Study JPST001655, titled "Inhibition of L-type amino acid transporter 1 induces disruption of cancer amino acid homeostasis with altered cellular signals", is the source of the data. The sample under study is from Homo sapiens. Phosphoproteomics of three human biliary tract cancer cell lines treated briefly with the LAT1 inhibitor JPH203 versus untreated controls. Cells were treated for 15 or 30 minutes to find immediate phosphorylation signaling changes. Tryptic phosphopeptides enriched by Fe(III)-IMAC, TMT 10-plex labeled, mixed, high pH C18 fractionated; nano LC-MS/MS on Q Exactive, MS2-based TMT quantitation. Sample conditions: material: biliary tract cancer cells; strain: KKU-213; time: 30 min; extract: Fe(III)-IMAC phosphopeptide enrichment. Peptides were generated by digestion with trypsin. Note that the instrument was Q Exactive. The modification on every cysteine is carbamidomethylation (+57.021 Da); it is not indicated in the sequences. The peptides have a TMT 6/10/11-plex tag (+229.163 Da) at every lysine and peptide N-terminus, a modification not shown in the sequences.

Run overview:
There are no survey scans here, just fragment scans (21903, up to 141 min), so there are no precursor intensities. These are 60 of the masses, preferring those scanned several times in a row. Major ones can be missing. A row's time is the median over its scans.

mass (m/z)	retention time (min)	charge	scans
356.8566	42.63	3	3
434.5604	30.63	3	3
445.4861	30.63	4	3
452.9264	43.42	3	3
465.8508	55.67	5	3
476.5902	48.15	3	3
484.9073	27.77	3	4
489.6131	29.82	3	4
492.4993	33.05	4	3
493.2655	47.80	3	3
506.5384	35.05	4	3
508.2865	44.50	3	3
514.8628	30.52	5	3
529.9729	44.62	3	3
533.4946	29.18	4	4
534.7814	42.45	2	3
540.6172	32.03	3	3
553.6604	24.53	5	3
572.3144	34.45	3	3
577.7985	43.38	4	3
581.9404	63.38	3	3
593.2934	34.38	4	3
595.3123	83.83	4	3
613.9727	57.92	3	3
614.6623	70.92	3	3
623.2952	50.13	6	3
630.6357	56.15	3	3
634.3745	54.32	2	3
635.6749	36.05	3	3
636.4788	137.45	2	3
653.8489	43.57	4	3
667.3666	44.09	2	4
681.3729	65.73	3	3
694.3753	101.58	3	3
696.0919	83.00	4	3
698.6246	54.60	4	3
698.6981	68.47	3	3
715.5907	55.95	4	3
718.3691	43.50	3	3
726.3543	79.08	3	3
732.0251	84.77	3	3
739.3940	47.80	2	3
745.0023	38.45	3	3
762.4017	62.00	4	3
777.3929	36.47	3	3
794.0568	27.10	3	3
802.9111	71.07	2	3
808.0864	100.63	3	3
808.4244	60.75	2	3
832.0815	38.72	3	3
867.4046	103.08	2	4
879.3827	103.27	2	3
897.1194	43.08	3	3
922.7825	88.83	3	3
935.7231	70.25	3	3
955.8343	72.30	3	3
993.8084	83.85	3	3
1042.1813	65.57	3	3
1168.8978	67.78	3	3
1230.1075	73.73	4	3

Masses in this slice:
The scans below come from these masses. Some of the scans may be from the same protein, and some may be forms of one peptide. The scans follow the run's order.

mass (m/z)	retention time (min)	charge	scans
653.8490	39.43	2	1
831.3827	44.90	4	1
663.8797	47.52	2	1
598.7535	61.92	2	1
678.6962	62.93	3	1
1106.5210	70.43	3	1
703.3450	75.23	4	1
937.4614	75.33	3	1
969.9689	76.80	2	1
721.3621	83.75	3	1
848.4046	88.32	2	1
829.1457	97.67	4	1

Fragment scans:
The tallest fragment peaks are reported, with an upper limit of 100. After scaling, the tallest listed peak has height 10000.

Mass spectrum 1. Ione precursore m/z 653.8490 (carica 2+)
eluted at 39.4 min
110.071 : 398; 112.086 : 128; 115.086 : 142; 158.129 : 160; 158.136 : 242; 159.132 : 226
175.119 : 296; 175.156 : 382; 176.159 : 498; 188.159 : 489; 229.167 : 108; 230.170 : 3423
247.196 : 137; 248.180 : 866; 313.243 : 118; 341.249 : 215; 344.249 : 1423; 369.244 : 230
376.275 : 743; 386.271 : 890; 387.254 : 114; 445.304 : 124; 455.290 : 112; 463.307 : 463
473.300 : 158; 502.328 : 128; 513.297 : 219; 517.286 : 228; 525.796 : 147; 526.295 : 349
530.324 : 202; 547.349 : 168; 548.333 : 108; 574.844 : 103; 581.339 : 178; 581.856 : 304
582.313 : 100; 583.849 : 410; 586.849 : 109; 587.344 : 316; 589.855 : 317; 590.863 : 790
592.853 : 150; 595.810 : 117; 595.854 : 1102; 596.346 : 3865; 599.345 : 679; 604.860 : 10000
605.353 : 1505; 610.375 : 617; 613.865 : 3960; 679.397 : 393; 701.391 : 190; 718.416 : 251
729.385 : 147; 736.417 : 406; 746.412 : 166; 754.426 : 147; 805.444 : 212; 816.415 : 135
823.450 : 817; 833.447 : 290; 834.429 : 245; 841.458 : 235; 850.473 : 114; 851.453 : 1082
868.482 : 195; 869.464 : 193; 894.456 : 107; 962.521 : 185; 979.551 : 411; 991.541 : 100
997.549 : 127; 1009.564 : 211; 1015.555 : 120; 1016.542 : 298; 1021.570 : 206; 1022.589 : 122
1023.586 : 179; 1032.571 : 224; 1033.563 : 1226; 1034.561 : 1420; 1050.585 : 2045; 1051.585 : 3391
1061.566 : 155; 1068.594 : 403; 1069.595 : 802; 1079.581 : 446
Ranked matches:
* RSGS[Phospho]FSK, probability 0.99
Source protein: Isoform N of Kinesin light chain 1 (KLC1, Q07866-6) (or a close relative)
Peak labels: 376.275: y1, 463.307: y2, 610.375: y3, 386.271: b1, 473.300: b2, 530.324: b3, 679.397: y4-98, 736.417: y5-98, 823.450: y6-98, 455.290: b2-18, 513.297: b3-17, 599.345: b4-98, 746.412: b5-98, 833.447: b6-98, 445.304: a2, 502.328: a3, 604.860: p-98^2+, 112.086: immonium R-17, 230.170: whole tag

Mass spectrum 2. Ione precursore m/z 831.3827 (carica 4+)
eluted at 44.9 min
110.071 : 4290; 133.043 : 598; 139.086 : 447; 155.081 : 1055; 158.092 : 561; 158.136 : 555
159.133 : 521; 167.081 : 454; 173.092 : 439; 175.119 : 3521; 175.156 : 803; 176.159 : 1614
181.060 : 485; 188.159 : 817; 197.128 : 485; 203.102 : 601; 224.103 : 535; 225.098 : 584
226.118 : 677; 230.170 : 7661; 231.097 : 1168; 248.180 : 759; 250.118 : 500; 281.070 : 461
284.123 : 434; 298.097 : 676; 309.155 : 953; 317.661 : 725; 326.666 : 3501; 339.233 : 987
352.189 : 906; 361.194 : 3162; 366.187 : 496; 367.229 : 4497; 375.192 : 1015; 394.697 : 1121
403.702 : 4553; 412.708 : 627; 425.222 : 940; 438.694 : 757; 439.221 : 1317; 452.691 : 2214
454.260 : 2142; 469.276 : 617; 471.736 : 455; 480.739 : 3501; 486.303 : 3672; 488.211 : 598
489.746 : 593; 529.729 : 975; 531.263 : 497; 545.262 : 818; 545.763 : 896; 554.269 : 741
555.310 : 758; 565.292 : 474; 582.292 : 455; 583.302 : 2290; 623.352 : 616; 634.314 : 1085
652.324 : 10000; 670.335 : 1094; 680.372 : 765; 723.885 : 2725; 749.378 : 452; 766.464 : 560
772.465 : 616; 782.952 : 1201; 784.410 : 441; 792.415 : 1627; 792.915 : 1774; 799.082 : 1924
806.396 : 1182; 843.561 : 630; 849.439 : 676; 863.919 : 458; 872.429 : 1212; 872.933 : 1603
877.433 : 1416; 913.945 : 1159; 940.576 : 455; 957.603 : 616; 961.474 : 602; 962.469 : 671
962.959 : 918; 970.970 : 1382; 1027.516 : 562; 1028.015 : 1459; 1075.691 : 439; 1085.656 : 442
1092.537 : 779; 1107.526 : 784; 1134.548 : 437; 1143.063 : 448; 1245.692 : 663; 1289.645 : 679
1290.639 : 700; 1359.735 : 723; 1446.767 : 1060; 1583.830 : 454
Ranked matches:
* HSES[Phospho]PGATELNM[Oxidation]CHSNCQNKPTLR, probability 0.99
Source protein: Mis18-binding protein 1 (MIS18BP1, Q6P0N0)
Peak labels: 175.119: y1, 486.303: y4, 843.561: y5, 957.603: y6, 1085.656: y7, 1245.692: y8, 623.352: y8^2+, 1359.735: y9, 680.372: y9^2+, 1446.767: y10, 723.885: y10^2+, 1583.830: y11, 792.415: y11^2+, 872.429: y12^2+, 367.229: b1, 454.260: b2, 583.302: b3, 452.691: b6^2+, 488.211: b7^2+, 158.092: y1-17, 469.276: y4-17, 940.576: y6-17, 863.919: y12-17^2+, 565.292: b3-18, 652.324: b4-98, 326.666: b4-98^2+, 749.378: b5-98, 375.192: b5-98^2+, 806.396: b6-98, 403.702: b6-98^2+, 877.433: b7-98, 439.221: b7-98^2+, 489.746: b8-98^2+, 529.729: b8-18^2+, 1107.526: b9-98, 554.269: b9-98^2+, 339.233: a1, 555.310: a3, 155.081: int. PG, 173.092: int. AT, 203.102: int. TE-28, 225.098: int. HS, 226.118: int. PGA, 231.097: int. TE, 298.097: int. CH, 110.071: immonium H, 133.043: immonium C(cam), 230.170: whole tag, 792.915: y11^2+ iso1, 872.933: y12^2+ iso1

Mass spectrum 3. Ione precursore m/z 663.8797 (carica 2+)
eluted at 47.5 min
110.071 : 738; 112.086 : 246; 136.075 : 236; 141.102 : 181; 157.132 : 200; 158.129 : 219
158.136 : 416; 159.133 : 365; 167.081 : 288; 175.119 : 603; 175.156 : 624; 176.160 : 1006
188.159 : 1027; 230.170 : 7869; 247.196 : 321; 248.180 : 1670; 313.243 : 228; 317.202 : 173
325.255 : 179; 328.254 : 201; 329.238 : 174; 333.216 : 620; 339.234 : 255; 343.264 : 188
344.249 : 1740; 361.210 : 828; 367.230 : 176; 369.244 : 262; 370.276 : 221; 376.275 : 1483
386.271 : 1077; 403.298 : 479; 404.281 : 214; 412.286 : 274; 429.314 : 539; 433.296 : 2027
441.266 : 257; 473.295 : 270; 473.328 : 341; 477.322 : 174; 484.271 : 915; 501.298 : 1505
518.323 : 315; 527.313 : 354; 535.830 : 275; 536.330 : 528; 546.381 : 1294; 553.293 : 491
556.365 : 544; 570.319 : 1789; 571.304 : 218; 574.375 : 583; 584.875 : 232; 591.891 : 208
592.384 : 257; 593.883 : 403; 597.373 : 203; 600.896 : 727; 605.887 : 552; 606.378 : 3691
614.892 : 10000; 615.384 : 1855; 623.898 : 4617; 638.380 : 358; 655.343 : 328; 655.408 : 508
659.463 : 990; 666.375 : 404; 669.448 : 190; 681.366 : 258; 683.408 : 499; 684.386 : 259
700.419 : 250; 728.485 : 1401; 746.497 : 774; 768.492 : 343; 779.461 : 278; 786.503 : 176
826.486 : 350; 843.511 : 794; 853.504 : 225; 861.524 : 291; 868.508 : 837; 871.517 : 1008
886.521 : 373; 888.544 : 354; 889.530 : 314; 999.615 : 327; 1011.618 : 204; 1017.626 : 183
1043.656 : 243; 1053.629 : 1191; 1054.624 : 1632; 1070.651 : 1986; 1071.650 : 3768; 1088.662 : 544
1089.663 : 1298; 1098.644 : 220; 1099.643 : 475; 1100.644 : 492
Ranked matches:
* RDS[Phospho]IIGK, probability 0.99
Source protein: Ras GTPase-activating protein 3 (RASA3, Q14644)
Peak labels: 376.275: y1, 433.296: y2, 546.381: y3, 659.463: y4, 386.271: b1, 501.298: b2, 728.485: y5-98, 843.511: y6-98, 484.271: b2-17, 570.319: b3-98, 683.408: b4-98, 853.504: b6-98, 614.892: p-98^2+, 112.086: immonium R-17, 230.170: whole tag

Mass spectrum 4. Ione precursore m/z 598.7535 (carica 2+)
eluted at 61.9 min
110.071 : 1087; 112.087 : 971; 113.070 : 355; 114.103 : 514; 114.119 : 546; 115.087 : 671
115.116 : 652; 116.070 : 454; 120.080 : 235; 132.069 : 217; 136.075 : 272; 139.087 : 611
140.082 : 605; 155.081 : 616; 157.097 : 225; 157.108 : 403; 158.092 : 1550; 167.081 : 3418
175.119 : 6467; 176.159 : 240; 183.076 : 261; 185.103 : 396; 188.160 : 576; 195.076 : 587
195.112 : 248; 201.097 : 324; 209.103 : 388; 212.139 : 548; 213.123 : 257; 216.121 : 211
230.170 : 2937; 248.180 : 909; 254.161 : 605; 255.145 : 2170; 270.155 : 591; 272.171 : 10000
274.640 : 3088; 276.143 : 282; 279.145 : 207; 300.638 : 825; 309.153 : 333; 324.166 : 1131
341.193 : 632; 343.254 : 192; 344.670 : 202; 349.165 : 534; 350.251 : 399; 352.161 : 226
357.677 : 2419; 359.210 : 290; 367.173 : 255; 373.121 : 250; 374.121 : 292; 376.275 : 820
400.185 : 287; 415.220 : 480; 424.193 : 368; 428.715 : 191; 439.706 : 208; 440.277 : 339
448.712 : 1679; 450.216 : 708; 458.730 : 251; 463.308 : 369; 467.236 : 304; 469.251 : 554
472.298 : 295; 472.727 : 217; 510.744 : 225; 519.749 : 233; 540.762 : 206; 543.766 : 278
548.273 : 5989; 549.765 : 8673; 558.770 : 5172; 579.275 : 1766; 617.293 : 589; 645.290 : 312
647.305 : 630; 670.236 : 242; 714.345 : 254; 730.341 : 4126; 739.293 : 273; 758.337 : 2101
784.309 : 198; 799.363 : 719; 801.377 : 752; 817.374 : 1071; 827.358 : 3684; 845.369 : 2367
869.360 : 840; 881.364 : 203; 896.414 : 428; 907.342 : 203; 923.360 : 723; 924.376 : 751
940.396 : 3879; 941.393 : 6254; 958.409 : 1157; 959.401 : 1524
Ranked matches:
* LS[Phospho]TM[Oxidation]S[Phospho]PR, probability 0.75
* LST[Phospho]M[Oxidation]S[Phospho]PR, probability 0.25
Source protein: MORC family CW-type zinc finger protein 4 (MORC4, Q8TE76)
Peak labels (first sequence): 175.119: y1, 272.171: y2, 343.254: b1, 758.337: b4, 157.108: y1-18, 158.092: y1-17, 254.161: y2-18, 255.145: y2-17, 341.193: y3-98, 670.236: y5-17, 827.358: b5-98, 730.341: a4, 549.765: p-98^2+, 112.087: immonium R-17, 230.170: whole tag

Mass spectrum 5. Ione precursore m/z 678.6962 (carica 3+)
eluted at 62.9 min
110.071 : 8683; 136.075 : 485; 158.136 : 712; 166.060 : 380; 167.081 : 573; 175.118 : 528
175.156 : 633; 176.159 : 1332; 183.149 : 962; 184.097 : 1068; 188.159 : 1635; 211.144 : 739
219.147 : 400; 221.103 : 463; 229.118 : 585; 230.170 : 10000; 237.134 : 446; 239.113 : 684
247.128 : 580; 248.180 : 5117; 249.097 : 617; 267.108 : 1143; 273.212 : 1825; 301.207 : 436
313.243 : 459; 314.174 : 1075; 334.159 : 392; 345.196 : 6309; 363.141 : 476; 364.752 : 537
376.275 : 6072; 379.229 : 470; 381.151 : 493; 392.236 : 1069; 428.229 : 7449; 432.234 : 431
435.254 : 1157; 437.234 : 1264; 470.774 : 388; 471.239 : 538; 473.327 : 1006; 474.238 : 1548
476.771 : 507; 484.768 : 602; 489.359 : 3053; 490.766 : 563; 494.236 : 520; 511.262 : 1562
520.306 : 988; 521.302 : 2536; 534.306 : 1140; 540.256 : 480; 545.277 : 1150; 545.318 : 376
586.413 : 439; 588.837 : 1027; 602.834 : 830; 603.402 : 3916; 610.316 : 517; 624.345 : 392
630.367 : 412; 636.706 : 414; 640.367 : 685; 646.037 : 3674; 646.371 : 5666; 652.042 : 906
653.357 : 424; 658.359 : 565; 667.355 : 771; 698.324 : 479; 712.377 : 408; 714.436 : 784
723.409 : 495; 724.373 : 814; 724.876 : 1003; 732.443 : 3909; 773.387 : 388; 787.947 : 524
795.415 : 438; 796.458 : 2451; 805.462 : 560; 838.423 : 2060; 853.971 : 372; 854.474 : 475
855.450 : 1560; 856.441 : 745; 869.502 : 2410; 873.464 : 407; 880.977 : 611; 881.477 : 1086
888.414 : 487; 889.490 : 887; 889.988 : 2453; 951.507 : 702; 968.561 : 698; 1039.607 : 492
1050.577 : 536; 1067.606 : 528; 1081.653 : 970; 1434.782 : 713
Ranked matches:
* N[Deamidated]GS[Phospho]RLDIVHENLK, probability 0.90
Source protein: Cyclin-dependent kinase 17 (CDK17, Q00537)
Peak labels: 376.275: y1, 489.359: y2, 603.402: y3, 732.443: y4, 869.502: y5, 435.254: y5^2+, 968.561: y6, 1081.653: y7, 345.196: b1, 714.436: y4-18, 796.458: y12-98^2+, 471.239: b3-98, 314.174: b4-98^2+, 855.450: b6-98, 428.229: b6-98^2+, 484.768: b7-98^2+, 1067.606: b8-98, 534.306: b8-98^2+, 602.834: b9-98^2+, 667.355: b10-98^2+, 724.373: b11-98^2+, 646.037: p-98^3+, 229.118: int. LD, 237.134: int. VH, 239.113: int. HE-28, 249.097: int. HE-18, 267.108: int. HE, 363.141: int. HEN-18, 381.151: int. HEN, 494.236: int. HENL, 110.071: immonium H, 230.170: whole tag, 646.371: p-98^3+ iso1, 724.876: b11-98^2+ iso1

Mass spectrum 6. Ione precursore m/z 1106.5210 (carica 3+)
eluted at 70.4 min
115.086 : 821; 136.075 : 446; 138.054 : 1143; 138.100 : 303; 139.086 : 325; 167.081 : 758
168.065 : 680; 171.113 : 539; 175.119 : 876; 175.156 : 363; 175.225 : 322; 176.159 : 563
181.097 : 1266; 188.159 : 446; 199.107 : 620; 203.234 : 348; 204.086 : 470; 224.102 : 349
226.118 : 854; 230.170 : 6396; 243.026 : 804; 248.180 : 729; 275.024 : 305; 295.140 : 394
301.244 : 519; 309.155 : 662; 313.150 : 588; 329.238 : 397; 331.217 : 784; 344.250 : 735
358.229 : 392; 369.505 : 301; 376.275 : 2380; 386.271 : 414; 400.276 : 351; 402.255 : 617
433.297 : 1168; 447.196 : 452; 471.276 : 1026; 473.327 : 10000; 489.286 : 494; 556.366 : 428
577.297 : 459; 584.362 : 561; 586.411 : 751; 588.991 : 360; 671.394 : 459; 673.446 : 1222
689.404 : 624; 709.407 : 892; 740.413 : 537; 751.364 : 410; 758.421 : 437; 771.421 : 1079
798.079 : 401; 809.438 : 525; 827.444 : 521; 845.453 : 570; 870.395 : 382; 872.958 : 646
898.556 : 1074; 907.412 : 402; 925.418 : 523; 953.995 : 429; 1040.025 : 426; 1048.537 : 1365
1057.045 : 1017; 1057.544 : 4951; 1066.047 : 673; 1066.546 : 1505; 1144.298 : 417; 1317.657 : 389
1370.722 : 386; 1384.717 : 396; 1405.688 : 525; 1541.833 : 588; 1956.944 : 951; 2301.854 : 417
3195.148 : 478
Ranked matches: no confident match

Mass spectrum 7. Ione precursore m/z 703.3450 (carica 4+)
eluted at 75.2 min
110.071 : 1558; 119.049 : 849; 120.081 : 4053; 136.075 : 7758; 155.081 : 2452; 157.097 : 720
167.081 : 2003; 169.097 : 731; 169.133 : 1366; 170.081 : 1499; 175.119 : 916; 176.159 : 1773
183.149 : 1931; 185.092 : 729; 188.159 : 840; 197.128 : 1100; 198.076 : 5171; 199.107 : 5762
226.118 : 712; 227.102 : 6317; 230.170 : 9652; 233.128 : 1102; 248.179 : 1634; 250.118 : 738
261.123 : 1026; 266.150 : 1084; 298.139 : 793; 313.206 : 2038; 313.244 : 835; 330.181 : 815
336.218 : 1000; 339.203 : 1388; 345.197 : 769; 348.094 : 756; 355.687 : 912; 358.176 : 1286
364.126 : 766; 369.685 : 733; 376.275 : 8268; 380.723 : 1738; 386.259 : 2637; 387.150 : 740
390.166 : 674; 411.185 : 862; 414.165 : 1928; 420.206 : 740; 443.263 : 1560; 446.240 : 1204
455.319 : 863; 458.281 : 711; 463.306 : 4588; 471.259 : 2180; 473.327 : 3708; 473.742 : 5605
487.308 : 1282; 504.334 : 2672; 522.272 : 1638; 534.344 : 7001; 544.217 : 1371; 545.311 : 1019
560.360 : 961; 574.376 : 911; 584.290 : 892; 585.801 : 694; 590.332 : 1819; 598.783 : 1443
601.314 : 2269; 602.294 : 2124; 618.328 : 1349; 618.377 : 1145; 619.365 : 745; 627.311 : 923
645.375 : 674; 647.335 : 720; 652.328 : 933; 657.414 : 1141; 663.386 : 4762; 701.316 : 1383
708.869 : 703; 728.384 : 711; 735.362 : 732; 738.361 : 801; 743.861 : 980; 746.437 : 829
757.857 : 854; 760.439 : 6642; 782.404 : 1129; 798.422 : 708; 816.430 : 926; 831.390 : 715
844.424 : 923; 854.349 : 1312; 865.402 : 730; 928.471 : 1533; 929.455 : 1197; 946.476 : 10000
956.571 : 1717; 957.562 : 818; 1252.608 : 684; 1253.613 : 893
Ranked matches:
* SSSERST[Phospho]PPYLFPEYPEASK, probability 0.30
* S[Phospho]SSERSTPPYLFPEYPEASK, probability 0.25
* SS[Phospho]SERSTPPYLFPEYPEASK, probability 0.20
* SSS[Phospho]ERSTPPYLFPEYPEASK, probability 0.10
Source protein: MORC family CW-type zinc finger protein 4 (MORC4, Q8TE76)
Peak labels (first sequence): 376.275: y1, 463.306: y2, 534.344: y3, 663.386: y4, 760.439: y5, 380.723: y5^2+, 701.316: b10^2+, 757.857: b11^2+, 831.390: b12^2+, 645.375: y4-18, 602.294: b4-18, 946.476: b7-98, 473.742: b7-98^2+, 522.272: b8-98^2+, 652.328: b10-98^2+, 708.869: b11-98^2+, 782.404: b12-98^2+, 298.139: int. PEA, 358.176: int. PPY, 390.166: int. PEY, 471.259: int. PPYL, 618.328: int. PPYLF, 120.081: immonium F, 136.075: immonium Y, 230.170: whole tag

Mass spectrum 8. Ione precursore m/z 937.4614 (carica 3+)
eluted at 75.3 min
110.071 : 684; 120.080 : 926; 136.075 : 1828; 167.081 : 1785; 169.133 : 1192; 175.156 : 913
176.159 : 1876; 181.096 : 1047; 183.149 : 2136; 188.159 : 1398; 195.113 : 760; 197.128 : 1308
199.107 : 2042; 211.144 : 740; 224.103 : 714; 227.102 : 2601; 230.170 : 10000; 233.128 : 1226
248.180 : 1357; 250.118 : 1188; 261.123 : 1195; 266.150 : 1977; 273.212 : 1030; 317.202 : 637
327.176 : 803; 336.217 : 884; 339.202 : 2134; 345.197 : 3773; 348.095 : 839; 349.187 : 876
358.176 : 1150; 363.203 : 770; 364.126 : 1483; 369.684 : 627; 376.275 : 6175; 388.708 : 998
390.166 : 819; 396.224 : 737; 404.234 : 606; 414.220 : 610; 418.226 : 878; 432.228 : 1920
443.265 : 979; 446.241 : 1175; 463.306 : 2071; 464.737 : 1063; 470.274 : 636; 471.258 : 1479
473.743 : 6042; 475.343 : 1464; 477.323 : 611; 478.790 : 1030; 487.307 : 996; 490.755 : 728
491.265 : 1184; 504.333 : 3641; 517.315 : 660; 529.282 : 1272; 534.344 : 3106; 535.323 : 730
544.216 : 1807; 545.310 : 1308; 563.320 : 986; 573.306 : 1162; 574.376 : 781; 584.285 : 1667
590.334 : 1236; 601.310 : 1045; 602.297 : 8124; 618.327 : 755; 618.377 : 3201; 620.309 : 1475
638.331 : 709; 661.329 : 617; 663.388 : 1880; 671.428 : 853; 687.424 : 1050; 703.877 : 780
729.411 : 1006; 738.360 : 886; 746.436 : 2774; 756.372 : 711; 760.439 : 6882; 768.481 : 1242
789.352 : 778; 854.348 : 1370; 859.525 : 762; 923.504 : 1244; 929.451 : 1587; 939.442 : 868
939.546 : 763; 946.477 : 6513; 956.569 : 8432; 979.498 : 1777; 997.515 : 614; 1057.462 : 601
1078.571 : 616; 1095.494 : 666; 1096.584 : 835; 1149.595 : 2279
Ranked matches:
* SSSERST[Phospho]PPYLFPEYPEASK, probability 0.90
* SSSERS[Phospho]TPPYLFPEYPEASK, probability 0.05
Source protein: MORC family CW-type zinc finger protein 4 (MORC4, Q8TE76)
Peak labels (first sequence): 376.275: y1, 463.306: y2, 534.344: y3, 663.388: y4, 760.439: y5, 923.504: y6, 1149.595: y8, 317.202: b1, 404.234: b2, 491.265: b3, 620.309: b4, 388.708: b5^2+, 432.228: b6^2+, 517.315: y3-17, 602.297: b4-18, 946.477: b7-98, 473.743: b7-98^2+, 358.176: int. PPY, 390.166: int. PEY, 471.258: int. PPYL, 618.327: int. PPYLF, 120.080: immonium F, 136.075: immonium Y, 230.170: whole tag

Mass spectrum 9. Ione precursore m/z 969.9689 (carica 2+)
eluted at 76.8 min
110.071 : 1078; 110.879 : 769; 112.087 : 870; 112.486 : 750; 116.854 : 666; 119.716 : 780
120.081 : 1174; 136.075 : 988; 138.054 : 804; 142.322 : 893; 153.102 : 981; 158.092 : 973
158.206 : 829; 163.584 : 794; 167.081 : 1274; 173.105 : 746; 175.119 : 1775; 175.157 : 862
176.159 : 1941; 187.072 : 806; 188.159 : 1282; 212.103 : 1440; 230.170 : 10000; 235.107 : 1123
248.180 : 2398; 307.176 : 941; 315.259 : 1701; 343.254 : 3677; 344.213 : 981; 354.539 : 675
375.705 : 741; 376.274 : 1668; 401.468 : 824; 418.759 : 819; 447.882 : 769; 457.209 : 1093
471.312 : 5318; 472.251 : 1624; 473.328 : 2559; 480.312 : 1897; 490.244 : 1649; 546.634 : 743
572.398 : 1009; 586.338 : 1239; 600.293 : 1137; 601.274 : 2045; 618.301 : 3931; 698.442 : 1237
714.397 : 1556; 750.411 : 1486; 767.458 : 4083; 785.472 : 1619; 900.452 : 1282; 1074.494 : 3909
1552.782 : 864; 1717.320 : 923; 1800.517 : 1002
Ranked matches:
* LQINS[Phospho]PPFDQPMSR, probability 0.99
Source protein: Cyclin-dependent kinase 17 (CDK17, Q00537)
Peak labels: 175.119: y1, 490.244: y4, 618.301: y5, 1074.494: y9, 343.254: b1, 471.312: b2, 698.442: b4, 158.092: y1-17, 600.293: y5-18, 601.274: y5-17, 767.458: b5-98, 315.259: a1, 457.209: int. PPFD, 112.087: immonium R-17, 120.081: immonium F, 230.170: whole tag

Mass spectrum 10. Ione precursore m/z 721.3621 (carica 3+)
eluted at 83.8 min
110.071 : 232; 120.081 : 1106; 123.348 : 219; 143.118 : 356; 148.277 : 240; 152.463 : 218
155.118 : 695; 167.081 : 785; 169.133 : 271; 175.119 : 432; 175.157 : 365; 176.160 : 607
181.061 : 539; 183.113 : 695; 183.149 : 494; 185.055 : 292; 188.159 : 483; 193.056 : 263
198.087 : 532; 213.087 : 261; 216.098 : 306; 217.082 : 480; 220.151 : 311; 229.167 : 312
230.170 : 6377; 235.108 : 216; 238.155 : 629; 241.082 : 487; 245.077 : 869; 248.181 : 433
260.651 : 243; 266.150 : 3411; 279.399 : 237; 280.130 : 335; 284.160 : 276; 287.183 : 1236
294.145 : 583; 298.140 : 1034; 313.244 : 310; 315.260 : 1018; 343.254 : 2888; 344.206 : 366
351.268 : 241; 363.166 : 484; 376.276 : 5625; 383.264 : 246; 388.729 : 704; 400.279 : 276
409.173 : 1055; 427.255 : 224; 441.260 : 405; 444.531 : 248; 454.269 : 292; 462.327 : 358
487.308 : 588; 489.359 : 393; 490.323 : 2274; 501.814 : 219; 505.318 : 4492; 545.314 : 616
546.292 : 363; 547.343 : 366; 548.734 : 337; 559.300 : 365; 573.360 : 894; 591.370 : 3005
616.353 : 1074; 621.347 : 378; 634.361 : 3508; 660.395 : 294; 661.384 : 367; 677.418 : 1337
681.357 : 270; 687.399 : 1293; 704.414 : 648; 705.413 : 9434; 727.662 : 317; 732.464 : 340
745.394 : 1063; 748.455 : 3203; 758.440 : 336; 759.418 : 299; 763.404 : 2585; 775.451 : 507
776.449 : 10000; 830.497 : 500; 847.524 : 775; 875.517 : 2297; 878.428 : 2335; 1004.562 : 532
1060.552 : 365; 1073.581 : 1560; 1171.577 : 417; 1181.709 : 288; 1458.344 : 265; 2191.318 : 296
Ranked matches:
* LFTNAVES[Phospho]LDEEEK, probability 0.99
Source protein: Mis18-binding protein 1 (MIS18BP1, Q6P0N0)
Peak labels: 376.276: y1, 505.318: y2, 634.361: y3, 763.404: y4, 878.428: y5, 343.254: b1, 490.323: b2, 591.370: b3, 705.413: b4, 776.449: b5, 875.517: b6, 1004.562: b7, 487.308: y2-18, 616.353: y3-18, 745.394: y4-18, 573.360: b3-18, 687.399: b4-18, 758.440: b5-18, 759.418: b5-17, 1073.581: b8-98, 315.260: a1, 462.327: a2, 677.418: a4, 748.455: a5, 847.524: a6, 198.087: int. TN-18, 216.098: int. TN, 217.082: int. DE-28, 245.077: int. DE, 363.166: int. FTN, 120.081: immonium F, 230.170: whole tag

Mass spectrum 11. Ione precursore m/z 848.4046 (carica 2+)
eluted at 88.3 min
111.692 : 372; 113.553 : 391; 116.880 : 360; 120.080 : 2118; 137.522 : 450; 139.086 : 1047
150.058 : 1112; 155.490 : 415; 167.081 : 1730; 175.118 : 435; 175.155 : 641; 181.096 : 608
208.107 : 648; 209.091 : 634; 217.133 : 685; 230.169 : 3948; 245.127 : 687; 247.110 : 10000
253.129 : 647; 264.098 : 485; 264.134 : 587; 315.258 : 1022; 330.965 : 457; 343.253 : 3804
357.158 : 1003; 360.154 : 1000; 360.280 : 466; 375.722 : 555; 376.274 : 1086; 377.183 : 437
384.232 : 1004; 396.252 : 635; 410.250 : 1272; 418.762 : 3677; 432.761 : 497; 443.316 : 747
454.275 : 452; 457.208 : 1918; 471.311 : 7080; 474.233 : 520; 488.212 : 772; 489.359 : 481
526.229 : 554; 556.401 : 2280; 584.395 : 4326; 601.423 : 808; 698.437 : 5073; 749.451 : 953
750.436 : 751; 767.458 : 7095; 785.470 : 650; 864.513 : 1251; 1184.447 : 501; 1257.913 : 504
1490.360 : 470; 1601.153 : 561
Against scan 9, this peptide measures about 243.13 Da lighter. The peaks in common include scan 9's b1, b2 and b4. Moved by the same mass: scan 9's y4 to 247.110 (y2 here).
Ranked matches:
* LQINS[Phospho]PPFDQPM, probability 0.99
Source protein: Cyclin-dependent kinase 17 (CDK17, Q00537)
Peak labels: 150.058: y1, 247.110: y2, 343.253: b1, 471.311: b2, 584.395: b3, 698.437: b4, 357.158: y3-18, 767.458: b5-98, 864.513: b6-98, 315.258: a1, 443.316: a2, 556.401: a3, 217.133: int. PF-28, 245.127: int. PF, 360.154: int. PFD, 457.208: int. PPFD, 488.212: int. PFDQ, 120.080: immonium F, 230.169: whole tag

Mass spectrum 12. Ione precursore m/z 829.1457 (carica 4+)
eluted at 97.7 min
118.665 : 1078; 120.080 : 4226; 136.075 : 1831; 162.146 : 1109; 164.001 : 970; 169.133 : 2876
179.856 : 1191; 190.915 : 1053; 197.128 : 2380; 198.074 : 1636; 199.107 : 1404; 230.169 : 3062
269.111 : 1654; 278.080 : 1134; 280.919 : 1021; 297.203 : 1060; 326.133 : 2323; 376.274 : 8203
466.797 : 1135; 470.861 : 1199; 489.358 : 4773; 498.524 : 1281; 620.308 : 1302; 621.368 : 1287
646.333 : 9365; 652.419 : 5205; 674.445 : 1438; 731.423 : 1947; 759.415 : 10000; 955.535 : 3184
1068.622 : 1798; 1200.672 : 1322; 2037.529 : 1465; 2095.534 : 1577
Ranked matches:
* NTSNIPVILEPET[Phospho]EES[Phospho]ENEFYIK, probability 0.90
Source protein: Mis18-binding protein 1 (MIS18BP1, Q6P0N0)
Peak labels: 376.274: y1, 489.358: y2, 652.419: y3, 646.333: b4, 759.415: b5, 955.535: b7, 1068.622: b8, 731.423: a5, 169.133: int. PV-28, 197.128: int. PV, 120.080: immonium F, 136.075: immonium Y, 230.169: whole tag

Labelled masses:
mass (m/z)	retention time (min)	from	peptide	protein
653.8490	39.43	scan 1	RSGS[Phospho]FSK	KLC1 (or a close relative)
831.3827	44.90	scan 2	HSES[Phospho]PGATELNM[Oxidation]CHSNCQNKPTLR	MIS18BP1
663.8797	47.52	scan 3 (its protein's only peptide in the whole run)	RDS[Phospho]IIGK	RASA3 (rests on one peptide)
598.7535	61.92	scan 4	LS[Phospho]TM[Oxidation]S[Phospho]PR (site uncertain)	MORC4
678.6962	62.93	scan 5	N[Deamidated]GS[Phospho]RLDIVHENLK	CDK17
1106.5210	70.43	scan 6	no label	-
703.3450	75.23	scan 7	SSSERST[Phospho]PPYLFPEYPEASK (site uncertain)	MORC4
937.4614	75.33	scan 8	SSSERST[Phospho]PPYLFPEYPEASK (site uncertain)	MORC4
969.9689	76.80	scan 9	LQINS[Phospho]PPFDQPMSR	CDK17
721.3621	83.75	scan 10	LFTNAVES[Phospho]LDEEEK	MIS18BP1
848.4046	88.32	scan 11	LQINS[Phospho]PPFDQPM	CDK17
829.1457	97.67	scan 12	NTSNIPVILEPET[Phospho]EES[Phospho]ENEFYIK	MIS18BP1

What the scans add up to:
- Scans 2, 10 and 12: 3 peptides of Mis18-binding protein 1 (MIS18BP1, Q6P0N0). These scans cover residues 538-561, 809-831 and 1109-1122 of its 1132 residues.
- Scans 4, 7 and 8: 2 peptides of MORC family CW-type zinc finger protein 4 (MORC4, Q8TE76). These scans cover residues 32-38 and 615-634 of its 937 residues.
- Scans 5, 9 and 11: 3 peptides of Cyclin-dependent kinase 17 (CDK17, Q00537). These scans cover residues 90-102 and 161-174 of its 523 residues.